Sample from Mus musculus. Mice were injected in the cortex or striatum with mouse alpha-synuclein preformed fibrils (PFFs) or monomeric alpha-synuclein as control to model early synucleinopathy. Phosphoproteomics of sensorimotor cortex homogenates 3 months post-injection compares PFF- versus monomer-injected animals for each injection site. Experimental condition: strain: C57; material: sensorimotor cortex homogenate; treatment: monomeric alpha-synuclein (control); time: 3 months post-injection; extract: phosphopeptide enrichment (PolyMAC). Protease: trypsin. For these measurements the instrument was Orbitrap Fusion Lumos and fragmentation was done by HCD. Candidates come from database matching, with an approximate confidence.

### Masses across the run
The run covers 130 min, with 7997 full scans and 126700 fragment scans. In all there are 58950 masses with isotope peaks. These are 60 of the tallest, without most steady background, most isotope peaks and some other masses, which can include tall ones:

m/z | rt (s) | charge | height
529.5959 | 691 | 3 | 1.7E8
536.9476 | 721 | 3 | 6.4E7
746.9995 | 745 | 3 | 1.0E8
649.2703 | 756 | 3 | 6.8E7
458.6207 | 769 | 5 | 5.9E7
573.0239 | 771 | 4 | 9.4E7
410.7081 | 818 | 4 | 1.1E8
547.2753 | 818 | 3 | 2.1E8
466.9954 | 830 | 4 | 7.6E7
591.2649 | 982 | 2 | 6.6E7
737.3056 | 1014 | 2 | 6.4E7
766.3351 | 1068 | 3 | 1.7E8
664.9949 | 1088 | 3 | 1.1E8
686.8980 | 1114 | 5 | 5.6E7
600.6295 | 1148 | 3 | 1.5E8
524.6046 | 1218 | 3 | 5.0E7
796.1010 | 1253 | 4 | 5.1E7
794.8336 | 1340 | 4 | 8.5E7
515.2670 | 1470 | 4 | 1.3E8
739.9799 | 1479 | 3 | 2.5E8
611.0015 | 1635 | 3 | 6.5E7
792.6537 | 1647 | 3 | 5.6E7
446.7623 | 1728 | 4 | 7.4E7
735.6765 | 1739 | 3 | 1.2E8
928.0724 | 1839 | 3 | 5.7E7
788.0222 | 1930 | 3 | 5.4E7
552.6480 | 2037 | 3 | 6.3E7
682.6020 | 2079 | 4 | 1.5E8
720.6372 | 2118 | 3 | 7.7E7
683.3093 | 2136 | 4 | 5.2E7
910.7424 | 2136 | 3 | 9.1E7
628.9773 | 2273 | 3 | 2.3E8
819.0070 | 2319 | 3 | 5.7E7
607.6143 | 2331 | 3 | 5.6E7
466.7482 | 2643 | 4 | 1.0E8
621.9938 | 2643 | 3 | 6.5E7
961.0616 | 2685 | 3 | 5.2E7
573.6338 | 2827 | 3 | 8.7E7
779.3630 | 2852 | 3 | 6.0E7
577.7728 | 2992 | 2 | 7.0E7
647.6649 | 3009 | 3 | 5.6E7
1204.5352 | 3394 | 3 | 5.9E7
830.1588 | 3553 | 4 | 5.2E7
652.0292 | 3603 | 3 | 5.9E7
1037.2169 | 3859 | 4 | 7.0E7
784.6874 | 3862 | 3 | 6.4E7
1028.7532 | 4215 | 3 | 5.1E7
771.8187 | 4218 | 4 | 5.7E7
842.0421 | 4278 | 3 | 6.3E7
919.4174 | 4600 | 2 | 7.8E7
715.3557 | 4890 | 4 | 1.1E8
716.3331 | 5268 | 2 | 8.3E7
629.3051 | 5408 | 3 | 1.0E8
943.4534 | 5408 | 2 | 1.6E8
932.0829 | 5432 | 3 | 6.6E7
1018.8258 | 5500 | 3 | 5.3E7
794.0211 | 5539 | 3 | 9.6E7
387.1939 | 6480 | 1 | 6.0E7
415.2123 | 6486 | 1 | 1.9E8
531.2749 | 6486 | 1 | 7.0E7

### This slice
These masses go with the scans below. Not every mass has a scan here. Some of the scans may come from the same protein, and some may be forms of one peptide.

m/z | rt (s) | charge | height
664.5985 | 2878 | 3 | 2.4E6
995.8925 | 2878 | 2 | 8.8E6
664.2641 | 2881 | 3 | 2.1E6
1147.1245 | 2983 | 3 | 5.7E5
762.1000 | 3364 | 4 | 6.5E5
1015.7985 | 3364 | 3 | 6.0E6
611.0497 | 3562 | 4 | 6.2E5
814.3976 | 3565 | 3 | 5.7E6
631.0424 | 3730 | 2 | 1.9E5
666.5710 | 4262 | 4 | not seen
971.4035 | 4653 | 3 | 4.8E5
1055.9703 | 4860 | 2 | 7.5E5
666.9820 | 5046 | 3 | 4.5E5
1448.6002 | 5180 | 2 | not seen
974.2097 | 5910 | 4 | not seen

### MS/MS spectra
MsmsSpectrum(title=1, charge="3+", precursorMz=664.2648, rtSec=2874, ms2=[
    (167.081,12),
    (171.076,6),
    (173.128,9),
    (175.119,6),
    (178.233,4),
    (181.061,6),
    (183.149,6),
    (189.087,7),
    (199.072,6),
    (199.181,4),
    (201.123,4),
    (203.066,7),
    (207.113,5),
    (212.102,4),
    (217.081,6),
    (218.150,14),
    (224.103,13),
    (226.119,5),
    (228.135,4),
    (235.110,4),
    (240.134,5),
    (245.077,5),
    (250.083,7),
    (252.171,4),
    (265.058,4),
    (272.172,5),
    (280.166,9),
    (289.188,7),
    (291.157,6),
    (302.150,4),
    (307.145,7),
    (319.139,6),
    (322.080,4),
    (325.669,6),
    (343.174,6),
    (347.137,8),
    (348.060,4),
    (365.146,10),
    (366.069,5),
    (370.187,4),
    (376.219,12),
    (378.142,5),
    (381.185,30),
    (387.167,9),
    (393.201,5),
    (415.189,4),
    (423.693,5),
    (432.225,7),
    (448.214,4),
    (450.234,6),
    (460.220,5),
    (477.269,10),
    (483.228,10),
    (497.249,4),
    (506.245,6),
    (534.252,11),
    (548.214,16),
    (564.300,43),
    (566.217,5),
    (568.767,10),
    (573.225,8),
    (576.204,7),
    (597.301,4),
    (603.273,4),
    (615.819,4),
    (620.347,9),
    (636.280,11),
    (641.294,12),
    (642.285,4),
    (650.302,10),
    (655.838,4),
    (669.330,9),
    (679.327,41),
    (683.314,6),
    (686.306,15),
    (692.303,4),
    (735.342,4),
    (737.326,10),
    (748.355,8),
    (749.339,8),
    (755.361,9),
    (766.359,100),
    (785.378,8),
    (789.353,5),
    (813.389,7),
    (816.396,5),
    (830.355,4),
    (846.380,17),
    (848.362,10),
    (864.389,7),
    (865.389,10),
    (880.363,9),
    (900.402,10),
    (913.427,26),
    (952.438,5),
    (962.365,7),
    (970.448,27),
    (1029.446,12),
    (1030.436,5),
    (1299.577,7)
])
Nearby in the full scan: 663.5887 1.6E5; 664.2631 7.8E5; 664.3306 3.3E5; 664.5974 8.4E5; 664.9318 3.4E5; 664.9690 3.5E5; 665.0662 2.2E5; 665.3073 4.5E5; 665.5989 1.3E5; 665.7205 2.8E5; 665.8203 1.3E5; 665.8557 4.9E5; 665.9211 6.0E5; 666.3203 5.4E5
Leading candidate: ESS(+79.97)PLYS(+79.97)PGFSDSTSAAK
ID confidence: strong, 95%
Fragment matches:
766.359,y8
564.300,y6
679.327,y7
970.448,y10
913.427,y9
218.150,y2
376.219,y4
534.252,y11(2+)
477.269,y5
568.767,y12-H3PO4(2+)
650.302,y13-H3PO4(2+)
755.361,y15-H3PO4(2+)
748.355,y8-H2O
749.339,y8-NH3
576.204,b5-H2O
289.188,y3
203.066,internal SD
189.087,a2
1299.577,y13-H3PO4
217.081,b2
199.072,b2-H2O
952.438,y10-H2O
378.142,internal S(+79.97)PL
366.069,b3-H2O
207.113,internal FS-CO
201.123,y2-NH3
448.214,y9-H2O(2+)
265.058,internal S(+79.97)P
322.080,internal S(+79.97)PG
302.150,internal PGF
235.110,internal FS
Likely co-fragmented peptide: HGC(+57.02)AFLVDEVQTGGGC(+57.02)TGK (3+, m/z 664.97): b5 573.225, y7 636.280, b6 686.306, y8 737.326, b7 785.378, y9 865.389, b8 900.402, b9 1029.446

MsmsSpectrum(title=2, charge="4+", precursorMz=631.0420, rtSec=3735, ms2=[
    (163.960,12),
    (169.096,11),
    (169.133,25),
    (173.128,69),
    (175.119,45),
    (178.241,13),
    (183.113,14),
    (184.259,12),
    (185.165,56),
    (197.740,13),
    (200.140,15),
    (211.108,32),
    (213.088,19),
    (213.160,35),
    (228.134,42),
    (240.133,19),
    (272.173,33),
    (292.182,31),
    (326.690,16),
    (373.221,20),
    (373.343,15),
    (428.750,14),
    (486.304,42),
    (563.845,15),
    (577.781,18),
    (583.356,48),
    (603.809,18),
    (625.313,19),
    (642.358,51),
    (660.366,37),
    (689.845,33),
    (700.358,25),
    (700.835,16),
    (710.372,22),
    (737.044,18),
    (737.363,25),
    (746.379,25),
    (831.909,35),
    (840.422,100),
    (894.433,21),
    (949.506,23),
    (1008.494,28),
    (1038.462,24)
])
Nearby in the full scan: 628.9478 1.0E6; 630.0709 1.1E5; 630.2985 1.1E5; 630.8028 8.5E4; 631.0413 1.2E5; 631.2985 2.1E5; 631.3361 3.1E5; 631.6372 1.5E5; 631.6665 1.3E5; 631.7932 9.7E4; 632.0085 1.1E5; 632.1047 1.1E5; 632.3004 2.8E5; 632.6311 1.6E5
Leading candidate: VQSLEGEKLS(+79.97)PKS(+79.97)DIS(+79.97)PLTPR
ID confidence: weak, 55%
Also possible: VQS(+79.97)LEGEKLS(+79.97)PKSDIS(+79.97)PLTPR (very weak, 25%); VQS(+79.97)LEGEKLSPKS(+79.97)DIS(+79.97)PLTPR (very weak, 5%); other (very weak, 15%)
Fragment matches (best match):
583.356,y5
175.119,y1
486.304,y4
228.134,b2
272.173,y2
211.108,b2-NH3
292.182,y5(2+)
373.221,y3
326.690,y6-H3PO4(2+)
200.140,a2

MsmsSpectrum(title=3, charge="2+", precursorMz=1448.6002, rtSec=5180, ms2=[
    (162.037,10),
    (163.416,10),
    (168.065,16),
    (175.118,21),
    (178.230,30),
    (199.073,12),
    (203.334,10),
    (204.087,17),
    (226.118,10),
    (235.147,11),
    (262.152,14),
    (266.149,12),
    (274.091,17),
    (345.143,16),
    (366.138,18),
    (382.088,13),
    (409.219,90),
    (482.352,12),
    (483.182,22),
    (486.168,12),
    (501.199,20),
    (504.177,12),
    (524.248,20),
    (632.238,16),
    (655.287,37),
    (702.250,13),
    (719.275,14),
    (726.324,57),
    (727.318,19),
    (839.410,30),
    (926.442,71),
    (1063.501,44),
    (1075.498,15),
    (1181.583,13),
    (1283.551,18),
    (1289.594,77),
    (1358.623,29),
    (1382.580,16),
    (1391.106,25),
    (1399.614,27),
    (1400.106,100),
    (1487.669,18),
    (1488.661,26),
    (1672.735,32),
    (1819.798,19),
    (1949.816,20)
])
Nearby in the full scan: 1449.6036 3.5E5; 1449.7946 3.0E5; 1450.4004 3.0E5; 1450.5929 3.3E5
Leading candidate: SEQSSMSIEFGQES(+79.97)PEHSLAMDFSR
ID confidence: very strong, 99%
Fragment matches:
409.219,y3
1289.594,y11
926.442,y8
726.324,y6
1063.501,y9
655.287,y5
1672.735,y15-H3PO4
839.410,y7
1358.623,y12-H3PO4
1399.614,parent-H3PO4(2+)
1488.661,y13-H3PO4 isotope
175.118,y1
501.199,b5-H2O
524.248,y4
1819.798,y16-H3PO4
1487.669,y13-H3PO4
345.143,b3
632.238,b6-H2O
719.275,b7-H2O
262.152,y2
199.073,b2-H2O

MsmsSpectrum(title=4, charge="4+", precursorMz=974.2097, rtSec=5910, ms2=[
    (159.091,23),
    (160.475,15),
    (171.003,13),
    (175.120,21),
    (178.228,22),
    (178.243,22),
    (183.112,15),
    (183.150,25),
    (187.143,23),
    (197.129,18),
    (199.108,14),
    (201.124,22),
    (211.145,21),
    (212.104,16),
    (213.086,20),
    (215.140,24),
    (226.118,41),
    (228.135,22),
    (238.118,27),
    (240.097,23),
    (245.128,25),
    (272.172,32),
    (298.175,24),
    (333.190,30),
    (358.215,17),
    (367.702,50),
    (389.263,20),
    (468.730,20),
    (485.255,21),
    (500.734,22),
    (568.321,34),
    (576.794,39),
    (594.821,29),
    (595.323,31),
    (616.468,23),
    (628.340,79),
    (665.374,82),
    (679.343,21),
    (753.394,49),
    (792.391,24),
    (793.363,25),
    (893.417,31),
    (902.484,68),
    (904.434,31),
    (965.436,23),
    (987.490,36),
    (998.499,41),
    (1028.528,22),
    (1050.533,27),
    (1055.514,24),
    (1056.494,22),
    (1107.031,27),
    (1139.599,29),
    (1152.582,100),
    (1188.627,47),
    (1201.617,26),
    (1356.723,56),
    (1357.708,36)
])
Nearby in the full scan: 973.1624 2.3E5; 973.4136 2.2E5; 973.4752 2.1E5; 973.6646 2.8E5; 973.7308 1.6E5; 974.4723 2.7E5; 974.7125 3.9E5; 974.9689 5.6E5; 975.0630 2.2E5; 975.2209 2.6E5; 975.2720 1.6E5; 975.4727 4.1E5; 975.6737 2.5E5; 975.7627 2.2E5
Leading candidate: TLY(+79.97)EEAEEASDISQQVANLAISPTTPGPSWPGDALR
ID confidence: very weak, 15%
Also possible: TLYEEAEEAS(+79.97)DISQQVANLAISPTTPGPSWPGDALR (very weak, 15%); TLYEEAEEASDISQQVANLAIS(+79.97)PTTPGPSWPGDALR (very weak, 15%); TLYEEAEEASDIS(+79.97)QQVANLAISPTTPGPSWPGDALR (very weak, 10%); other (weak, 45%)
Fragment matches (best match):
1152.582,y11
628.340,y6
1188.627,y23(2+)
998.499,y9
576.794,y11(2+)
1055.514,y10
215.140,b2
298.175,internal ISP
159.091,imm(W)
187.143,a2
175.120,y1
197.129,b2-H2O

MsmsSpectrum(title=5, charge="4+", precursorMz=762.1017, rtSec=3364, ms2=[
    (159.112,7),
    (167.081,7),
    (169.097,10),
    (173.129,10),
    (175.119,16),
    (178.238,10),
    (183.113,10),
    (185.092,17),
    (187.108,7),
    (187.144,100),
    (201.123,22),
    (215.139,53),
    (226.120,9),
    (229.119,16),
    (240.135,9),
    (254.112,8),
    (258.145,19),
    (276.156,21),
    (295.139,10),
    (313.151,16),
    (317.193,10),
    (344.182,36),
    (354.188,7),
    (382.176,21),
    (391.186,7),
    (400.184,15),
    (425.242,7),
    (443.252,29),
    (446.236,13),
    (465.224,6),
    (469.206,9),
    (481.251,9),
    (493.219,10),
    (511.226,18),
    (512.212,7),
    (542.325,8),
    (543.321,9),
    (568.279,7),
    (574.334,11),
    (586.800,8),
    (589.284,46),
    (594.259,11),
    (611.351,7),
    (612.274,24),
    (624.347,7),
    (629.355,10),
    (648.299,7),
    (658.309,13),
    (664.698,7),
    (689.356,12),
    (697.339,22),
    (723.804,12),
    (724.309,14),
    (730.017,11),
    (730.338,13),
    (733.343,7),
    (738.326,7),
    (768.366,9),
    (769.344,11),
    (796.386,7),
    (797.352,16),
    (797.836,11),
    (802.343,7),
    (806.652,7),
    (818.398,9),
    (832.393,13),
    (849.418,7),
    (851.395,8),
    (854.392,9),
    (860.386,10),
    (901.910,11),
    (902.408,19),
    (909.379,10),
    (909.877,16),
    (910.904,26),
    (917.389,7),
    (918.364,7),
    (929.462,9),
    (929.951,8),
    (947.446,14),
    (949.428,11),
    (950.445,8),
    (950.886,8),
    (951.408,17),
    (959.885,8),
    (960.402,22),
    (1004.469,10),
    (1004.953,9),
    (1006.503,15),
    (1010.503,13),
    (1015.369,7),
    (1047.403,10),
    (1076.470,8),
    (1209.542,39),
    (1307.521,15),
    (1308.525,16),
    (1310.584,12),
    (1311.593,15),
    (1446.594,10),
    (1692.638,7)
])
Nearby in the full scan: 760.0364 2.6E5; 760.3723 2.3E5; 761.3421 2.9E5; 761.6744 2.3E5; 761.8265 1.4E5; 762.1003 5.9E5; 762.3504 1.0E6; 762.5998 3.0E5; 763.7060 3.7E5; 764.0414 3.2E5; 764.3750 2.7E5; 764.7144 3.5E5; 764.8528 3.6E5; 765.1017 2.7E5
Leading candidate: TLEVVSPSQSVTGSAGHTPYYQS(+79.97)PTDEK
ID confidence: very strong, 99%
Fragment matches:
187.144,a2
215.139,b2
589.284,y5
1209.542,y10-H3PO4
344.182,b3
443.252,b4
910.904,y17-H3PO4(2+)
276.156,y2
258.145,y2-H2O
1308.525,y10 isotope
909.877,y16(2+) isotope
313.151,internal PSQ
400.184,internal SPSQ
1307.521,y10
1311.593,y11-H3PO4 isotope
1010.503,b10-H2O
658.309,y6-H3PO4
1310.584,y11-H3PO4
949.428,y8-H3PO4
295.139,internal PSQ-H2O
909.379,y16(2+)
629.355,b6
860.386,y16-H3PO4(2+)
1047.403,y8
959.885,y17(2+)
542.325,b5
950.886,y17-H2O(2+)
391.186,y3
425.242,b4-H2O

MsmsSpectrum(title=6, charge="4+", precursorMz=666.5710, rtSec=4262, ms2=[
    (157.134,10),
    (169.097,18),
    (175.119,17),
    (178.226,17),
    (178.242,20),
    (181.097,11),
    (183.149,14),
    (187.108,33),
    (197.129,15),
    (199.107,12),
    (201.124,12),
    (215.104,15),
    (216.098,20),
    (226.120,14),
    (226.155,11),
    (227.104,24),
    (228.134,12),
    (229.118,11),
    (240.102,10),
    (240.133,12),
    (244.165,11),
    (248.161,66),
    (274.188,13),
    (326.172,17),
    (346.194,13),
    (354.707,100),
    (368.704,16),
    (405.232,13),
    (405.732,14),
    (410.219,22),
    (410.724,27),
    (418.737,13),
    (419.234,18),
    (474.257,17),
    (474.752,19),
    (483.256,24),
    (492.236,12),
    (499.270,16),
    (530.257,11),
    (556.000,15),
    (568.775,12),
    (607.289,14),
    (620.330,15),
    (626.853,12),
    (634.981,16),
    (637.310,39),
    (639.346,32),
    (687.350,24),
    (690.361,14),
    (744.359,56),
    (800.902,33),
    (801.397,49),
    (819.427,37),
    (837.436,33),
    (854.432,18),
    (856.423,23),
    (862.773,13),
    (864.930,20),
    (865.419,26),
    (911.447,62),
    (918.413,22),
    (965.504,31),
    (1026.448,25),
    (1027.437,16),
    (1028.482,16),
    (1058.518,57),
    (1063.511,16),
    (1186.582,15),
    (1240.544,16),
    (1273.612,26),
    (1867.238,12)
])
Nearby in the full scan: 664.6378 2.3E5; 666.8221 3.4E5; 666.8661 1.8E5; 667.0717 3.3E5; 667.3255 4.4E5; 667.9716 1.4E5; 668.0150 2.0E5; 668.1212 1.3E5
Leading candidate: KLGGDVS(+79.97)PTQIDVSQFGSFKEDTK
ID confidence: very strong, 99%
Fragment matches:
248.161,y2
911.447,y8
1058.518,y9
744.359,y13(2+)
801.397,y14(2+) isotope
637.310,y11(2+)
187.108,internal VS
800.902,y14(2+)
639.346,b7-H3PO4
965.504,b10-H3PO4
1273.612,y11
483.256,b10-H3PO4(2+)
856.423,y15-NH3(2+)
216.098,internal SQ
864.930,y15(2+)
419.234,b9-H3PO4(2+)
169.097,internal VS-H2O
854.432,y7
368.704,b8-H3PO4(2+)
1186.582,y10
620.330,y5
215.104,internal DV
690.361,b14-H3PO4(2+)
199.107,internal PT
492.236,y4
201.124,internal ID-CO
228.134,internal LGG
181.097,internal PT-H2O
229.118,internal ID

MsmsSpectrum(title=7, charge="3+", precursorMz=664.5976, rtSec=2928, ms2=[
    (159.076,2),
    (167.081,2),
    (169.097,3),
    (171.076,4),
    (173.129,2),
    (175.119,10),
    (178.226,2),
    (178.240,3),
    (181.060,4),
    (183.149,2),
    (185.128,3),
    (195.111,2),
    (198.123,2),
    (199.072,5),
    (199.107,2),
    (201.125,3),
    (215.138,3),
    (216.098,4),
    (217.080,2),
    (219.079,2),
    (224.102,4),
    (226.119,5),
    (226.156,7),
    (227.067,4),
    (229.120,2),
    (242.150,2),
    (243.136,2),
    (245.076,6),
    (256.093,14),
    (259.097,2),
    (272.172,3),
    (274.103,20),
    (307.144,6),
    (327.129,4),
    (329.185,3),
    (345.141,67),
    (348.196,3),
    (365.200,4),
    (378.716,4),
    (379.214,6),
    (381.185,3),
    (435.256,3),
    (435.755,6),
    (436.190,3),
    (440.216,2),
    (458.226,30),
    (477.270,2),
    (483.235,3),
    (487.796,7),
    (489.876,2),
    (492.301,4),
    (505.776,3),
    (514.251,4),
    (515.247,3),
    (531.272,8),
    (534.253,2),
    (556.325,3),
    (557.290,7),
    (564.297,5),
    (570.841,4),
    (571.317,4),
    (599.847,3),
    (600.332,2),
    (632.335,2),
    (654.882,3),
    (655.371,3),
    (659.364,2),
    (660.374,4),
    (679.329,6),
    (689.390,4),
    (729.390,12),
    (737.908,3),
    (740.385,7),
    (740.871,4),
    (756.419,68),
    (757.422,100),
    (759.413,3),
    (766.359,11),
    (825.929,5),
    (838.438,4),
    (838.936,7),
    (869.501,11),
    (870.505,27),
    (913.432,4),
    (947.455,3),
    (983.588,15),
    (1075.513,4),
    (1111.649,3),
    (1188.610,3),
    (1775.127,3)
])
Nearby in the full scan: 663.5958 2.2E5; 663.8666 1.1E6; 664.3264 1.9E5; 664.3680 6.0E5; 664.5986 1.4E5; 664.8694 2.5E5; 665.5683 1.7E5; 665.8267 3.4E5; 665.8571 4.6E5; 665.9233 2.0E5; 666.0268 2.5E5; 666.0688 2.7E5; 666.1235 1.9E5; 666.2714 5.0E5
Leading candidate: ESSPLY(+79.97)S(+79.97)PGFSDSTSAAK with an M+1 precursor
ID confidence: weak, 55%
Also possible: ESS(+79.97)PLYS(+79.97)PGFSDSTSAAK with an M+1 precursor (very weak, 25%); other (very weak, 20%)
Fragment matches (best match):
766.359,y8
679.329,y7
199.072,b2-H2O
564.297,y6
913.432,y9
514.251,b5
201.125,y2-NH3
217.080,b2
477.270,y5
534.253,y11(2+)

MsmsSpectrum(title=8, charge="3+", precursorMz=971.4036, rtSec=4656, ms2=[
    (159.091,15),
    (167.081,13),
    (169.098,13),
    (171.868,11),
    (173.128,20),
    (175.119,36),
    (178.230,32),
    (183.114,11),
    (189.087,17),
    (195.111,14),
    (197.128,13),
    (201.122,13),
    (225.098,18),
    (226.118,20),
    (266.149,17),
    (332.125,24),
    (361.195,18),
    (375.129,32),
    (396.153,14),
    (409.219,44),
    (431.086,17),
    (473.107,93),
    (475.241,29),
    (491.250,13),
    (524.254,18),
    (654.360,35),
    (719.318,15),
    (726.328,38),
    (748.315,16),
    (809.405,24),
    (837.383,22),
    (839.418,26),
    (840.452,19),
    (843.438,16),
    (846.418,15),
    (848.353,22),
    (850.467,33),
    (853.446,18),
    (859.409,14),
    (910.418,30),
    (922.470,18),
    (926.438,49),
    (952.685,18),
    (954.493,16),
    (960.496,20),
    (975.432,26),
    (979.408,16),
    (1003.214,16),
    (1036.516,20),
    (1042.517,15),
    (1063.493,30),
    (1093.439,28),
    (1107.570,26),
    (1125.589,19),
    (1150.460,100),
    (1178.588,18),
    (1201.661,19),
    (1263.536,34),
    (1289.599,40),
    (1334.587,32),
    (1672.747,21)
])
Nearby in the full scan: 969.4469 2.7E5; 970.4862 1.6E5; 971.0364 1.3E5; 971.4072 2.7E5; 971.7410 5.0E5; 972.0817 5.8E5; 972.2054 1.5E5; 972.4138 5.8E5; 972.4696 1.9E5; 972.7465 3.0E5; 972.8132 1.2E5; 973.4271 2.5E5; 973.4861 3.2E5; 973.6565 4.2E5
Against scan 3, this peptide measures about 16.00 Da heavier. Recurring here: that scan's y1, y3, y4, y6, y7, y8, y9 and y11.
Leading candidate: SEQSSM(+15.99)SIEFGQES(+79.97)PEHSLAMDFSR
ID confidence: moderate, 80%
Also possible: other (very weak, 20%)
Fragment matches:
926.438,y8
409.219,y3
1289.599,y11
726.328,y6
175.119,y1
1063.493,y9
910.418,y16-H3PO4(2+)
839.418,y7
848.353,b8-H2O
1672.747,y15-H3PO4
524.254,y4
189.087,a2

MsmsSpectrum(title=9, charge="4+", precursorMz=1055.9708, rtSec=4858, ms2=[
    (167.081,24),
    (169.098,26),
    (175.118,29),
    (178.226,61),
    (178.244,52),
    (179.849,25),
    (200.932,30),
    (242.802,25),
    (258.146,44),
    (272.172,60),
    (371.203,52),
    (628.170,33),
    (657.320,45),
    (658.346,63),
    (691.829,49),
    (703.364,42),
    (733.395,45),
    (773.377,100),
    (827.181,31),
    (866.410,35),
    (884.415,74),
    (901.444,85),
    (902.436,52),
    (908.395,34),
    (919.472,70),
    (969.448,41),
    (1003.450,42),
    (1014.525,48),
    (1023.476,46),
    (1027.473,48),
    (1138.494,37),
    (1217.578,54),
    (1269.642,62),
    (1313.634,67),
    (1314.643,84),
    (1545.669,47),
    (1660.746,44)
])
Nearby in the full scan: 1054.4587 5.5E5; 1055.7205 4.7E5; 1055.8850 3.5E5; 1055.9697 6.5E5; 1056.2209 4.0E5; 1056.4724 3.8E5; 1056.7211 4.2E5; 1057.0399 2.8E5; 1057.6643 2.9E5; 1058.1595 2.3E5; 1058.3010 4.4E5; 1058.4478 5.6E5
Leading candidate: QS(+79.97)PDHPTLGASVLHITENGPTEVDYS(+79.97)PSDIQDSSLSHK with an M+2 precursor
ID confidence: very weak, 35%
Also possible: QSPDHPTLGAS(+79.97)VLHITENGPTEVDYS(+79.97)PSDIQDSSLSHK with an M+2 precursor (very weak, 10%); other (weak, 55%)
Fragment matches (best match):
773.377,y7
901.444,y8
1314.643,y12 isotope
884.415,y8-NH3
1313.634,y12
658.346,y6
371.203,y3
691.829,y13-H3PO4(2+)
1014.525,y9
1545.669,b28(2+)
657.320,y12(2+)
258.146,internal ASV
1660.746,y15-H3PO4
628.170,b5-NH3

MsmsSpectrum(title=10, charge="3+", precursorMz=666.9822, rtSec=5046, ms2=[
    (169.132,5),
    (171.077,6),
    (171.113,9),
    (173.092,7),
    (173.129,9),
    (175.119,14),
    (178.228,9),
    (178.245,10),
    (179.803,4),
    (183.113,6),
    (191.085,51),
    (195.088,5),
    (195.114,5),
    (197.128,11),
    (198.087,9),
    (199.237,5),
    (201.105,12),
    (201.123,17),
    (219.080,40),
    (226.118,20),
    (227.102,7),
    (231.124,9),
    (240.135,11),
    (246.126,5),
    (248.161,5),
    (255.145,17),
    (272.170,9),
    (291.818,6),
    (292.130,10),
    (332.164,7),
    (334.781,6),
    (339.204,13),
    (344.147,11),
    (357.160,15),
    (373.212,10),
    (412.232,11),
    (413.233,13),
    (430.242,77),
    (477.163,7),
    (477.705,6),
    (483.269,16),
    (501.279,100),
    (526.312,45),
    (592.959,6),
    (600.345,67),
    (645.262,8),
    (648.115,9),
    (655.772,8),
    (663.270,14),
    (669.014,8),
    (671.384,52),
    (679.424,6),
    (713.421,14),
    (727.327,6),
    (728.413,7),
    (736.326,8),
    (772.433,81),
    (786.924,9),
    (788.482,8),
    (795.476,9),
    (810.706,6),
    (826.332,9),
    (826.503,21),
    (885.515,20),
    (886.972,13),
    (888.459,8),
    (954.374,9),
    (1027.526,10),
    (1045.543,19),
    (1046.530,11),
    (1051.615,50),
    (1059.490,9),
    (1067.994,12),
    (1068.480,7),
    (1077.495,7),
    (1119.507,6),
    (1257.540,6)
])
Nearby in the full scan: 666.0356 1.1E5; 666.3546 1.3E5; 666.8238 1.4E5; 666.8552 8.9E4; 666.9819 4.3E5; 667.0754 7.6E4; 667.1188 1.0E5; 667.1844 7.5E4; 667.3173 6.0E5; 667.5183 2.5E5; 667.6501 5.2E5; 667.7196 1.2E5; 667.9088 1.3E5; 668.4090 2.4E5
Leading candidate: SMIDDTYQC(+57.02)LTAVAGTPR
ID confidence: very strong, 99%
Fragment matches:
501.279,y5
772.433,y8
430.242,y4
600.345,y6
671.384,y7
191.085,a2
219.080,b2
885.515,y9
1045.543,y10
255.145,y2-NH3
483.269,y5-H2O
663.270,b6
175.119,y1
344.147,internal IDD
412.232,y4-H2O
1027.526,y10-H2O
292.130,internal YQ
171.113,internal AV
826.332,b7
954.374,b8
272.170,y2
645.262,b6-H2O
173.092,internal TA
332.164,b3

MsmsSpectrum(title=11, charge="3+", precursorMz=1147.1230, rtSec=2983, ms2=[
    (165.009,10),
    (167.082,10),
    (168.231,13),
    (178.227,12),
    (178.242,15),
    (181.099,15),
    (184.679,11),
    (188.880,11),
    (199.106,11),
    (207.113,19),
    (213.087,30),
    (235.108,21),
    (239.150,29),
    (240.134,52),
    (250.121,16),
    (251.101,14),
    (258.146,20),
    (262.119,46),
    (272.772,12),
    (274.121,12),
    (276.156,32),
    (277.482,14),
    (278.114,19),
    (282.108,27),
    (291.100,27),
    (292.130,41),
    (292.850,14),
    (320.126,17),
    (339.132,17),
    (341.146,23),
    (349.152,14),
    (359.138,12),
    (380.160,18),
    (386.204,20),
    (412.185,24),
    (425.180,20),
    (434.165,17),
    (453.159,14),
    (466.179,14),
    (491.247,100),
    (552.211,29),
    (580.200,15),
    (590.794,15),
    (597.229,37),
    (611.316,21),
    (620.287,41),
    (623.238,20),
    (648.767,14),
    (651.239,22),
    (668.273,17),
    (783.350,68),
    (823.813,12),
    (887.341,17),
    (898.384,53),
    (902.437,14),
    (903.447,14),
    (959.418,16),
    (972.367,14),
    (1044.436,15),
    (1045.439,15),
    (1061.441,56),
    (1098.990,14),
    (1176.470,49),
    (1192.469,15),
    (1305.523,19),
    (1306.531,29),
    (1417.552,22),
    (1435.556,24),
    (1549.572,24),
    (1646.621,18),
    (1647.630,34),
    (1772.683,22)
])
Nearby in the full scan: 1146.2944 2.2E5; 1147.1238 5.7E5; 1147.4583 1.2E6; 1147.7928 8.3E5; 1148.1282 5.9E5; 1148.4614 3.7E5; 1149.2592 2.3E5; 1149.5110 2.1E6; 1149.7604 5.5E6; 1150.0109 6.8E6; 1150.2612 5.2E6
Leading candidate: GDFNYAYQKPENAAGS(+79.97)PDEEDYDYESQEK
ID confidence: strong, 95%
Fragment matches:
491.247,y4
783.350,y6
1061.441,y8
898.384,y7
1176.470,y9
262.119,internal FN
620.287,y5
292.130,a3
597.229,b5
1647.630,y13 isotope
276.156,y2
213.087,internal PD
1306.531,y10 isotope
1549.572,y12
412.185,internal PENA
341.146,internal PEN
1772.683,y15-H3PO4
1417.552,y11-NH3
651.239,b6-NH3
235.108,internal YA
258.146,y2-H2O
425.180,internal FNY
386.204,y3-H2O
207.113,internal YA-CO
1305.523,y10
278.114,internal NY
1646.621,y13
668.273,b6
434.165,b4
320.126,b3
250.121,internal NY-CO
1045.439,y8-NH3 isotope
580.200,b5-NH3
1044.436,y8-NH3
349.152,internal NYA
648.767,b11-NH3(2+)
823.813,y13(2+)

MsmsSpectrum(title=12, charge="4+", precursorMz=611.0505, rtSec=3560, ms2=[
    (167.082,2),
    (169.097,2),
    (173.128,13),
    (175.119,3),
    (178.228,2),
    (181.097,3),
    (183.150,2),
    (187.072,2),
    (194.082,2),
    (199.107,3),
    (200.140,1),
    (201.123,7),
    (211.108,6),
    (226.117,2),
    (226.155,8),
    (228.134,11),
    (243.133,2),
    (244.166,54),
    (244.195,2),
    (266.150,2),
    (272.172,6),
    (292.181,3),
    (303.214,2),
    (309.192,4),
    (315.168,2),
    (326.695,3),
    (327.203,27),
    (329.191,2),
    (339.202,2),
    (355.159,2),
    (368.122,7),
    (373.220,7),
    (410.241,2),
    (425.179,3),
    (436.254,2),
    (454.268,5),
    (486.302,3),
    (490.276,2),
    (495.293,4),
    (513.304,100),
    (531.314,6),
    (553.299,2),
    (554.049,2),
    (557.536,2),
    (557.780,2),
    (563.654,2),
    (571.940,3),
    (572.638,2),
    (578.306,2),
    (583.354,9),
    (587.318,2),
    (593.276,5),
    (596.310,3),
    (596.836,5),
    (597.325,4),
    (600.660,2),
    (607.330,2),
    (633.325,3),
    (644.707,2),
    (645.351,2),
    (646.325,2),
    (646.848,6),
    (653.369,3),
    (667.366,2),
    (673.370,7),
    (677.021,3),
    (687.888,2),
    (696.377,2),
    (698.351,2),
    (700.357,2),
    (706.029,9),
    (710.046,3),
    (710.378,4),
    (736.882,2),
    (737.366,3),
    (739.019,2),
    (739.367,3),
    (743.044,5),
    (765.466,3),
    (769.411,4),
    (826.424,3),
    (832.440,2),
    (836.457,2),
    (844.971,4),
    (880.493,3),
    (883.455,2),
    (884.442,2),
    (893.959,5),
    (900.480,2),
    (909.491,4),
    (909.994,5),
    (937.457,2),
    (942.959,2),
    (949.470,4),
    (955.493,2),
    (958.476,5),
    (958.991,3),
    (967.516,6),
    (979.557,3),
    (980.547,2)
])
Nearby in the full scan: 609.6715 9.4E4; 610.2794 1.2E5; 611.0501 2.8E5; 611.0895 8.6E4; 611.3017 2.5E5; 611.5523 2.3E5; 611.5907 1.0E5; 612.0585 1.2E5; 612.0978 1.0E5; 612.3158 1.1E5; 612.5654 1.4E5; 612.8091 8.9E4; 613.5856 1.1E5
Leading candidate: VQSLEGEKLS(+79.97)PKSDIS(+79.97)PLTPR
ID confidence: strong, 95%
Fragment matches:
228.134,b2
583.354,y5
373.220,y3
272.172,y2
211.108,b2-NH3
967.516,b9-NH3
596.836,y11-H3PO4(2+)
893.959,y16-H3PO4(2+)
958.476,y17-H3PO4(2+)
326.695,y6-H3PO4(2+)
765.466,y7-H3PO4
880.493,y8-H3PO4
596.310,b6-H2O
486.302,y4
175.119,y1
292.181,y5(2+)
410.241,b4-H2O
736.882,y13-H3PO4(2+)
315.168,b3
200.140,a2

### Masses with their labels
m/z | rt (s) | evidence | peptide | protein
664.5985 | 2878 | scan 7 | ESSPLY(+79.97)S(+79.97)PGFSDSTSAAK with an M+1 precursor (site uncertain) | Map1b
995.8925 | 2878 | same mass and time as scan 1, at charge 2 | ESS(+79.97)PLYS(+79.97)PGFSDSTSAAK | Map1b
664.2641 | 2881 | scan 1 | ESS(+79.97)PLYS(+79.97)PGFSDSTSAAK | Map1b
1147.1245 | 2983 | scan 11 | GDFNYAYQKPENAAGS(+79.97)PDEEDYDYESQEK | Map1b
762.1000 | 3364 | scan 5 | TLEVVSPSQSVTGSAGHTPYYQS(+79.97)PTDEK | Map1b
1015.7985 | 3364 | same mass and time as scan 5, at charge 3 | TLEVVSPSQSVTGSAGHTPYYQS(+79.97)PTDEK | Map1b
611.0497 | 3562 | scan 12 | VQSLEGEKLS(+79.97)PKSDIS(+79.97)PLTPR | Map1b
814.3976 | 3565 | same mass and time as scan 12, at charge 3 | VQSLEGEKLS(+79.97)PKSDIS(+79.97)PLTPR | Map1b
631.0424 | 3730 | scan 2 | VQSLEGEKLS(+79.97)PKS(+79.97)DIS(+79.97)PLTPR (site uncertain) | Map1b
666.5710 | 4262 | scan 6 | KLGGDVS(+79.97)PTQIDVSQFGSFKEDTK | Map1b
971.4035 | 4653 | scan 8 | SEQSSM(+15.99)SIEFGQES(+79.97)PEHSLAMDFSR (uncertain) | Map1b, if the peptide is right
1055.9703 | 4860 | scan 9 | QS(+79.97)PDHPTLGASVLHITENGPTEVDYS(+79.97)PSDIQDSSLSHK with an M+2 precursor (only a guess) | Map1b, if the peptide is right
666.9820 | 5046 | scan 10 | SMIDDTYQC(+57.02)LTAVAGTPR | Ncdn
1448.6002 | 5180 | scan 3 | SEQSSMSIEFGQES(+79.97)PEHSLAMDFSR | Map1b
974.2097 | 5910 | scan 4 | TLY(+79.97)EEAEEASDISQQVANLAISPTTPGPSWPGDALR (only a guess) | Ncdn, if the peptide is right

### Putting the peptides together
- Scans 1, 2, 3, 5, 6, 7, 11 and 12: 6 peptides of Microtubule-associated protein 1B (Map1b, P14873). These scans cover residues 1312-1339, 1491-1514, 1636-1660, 1766-1804 and 1862-1890 of its 2464 residues. Scans 8 and 9 may belong here too.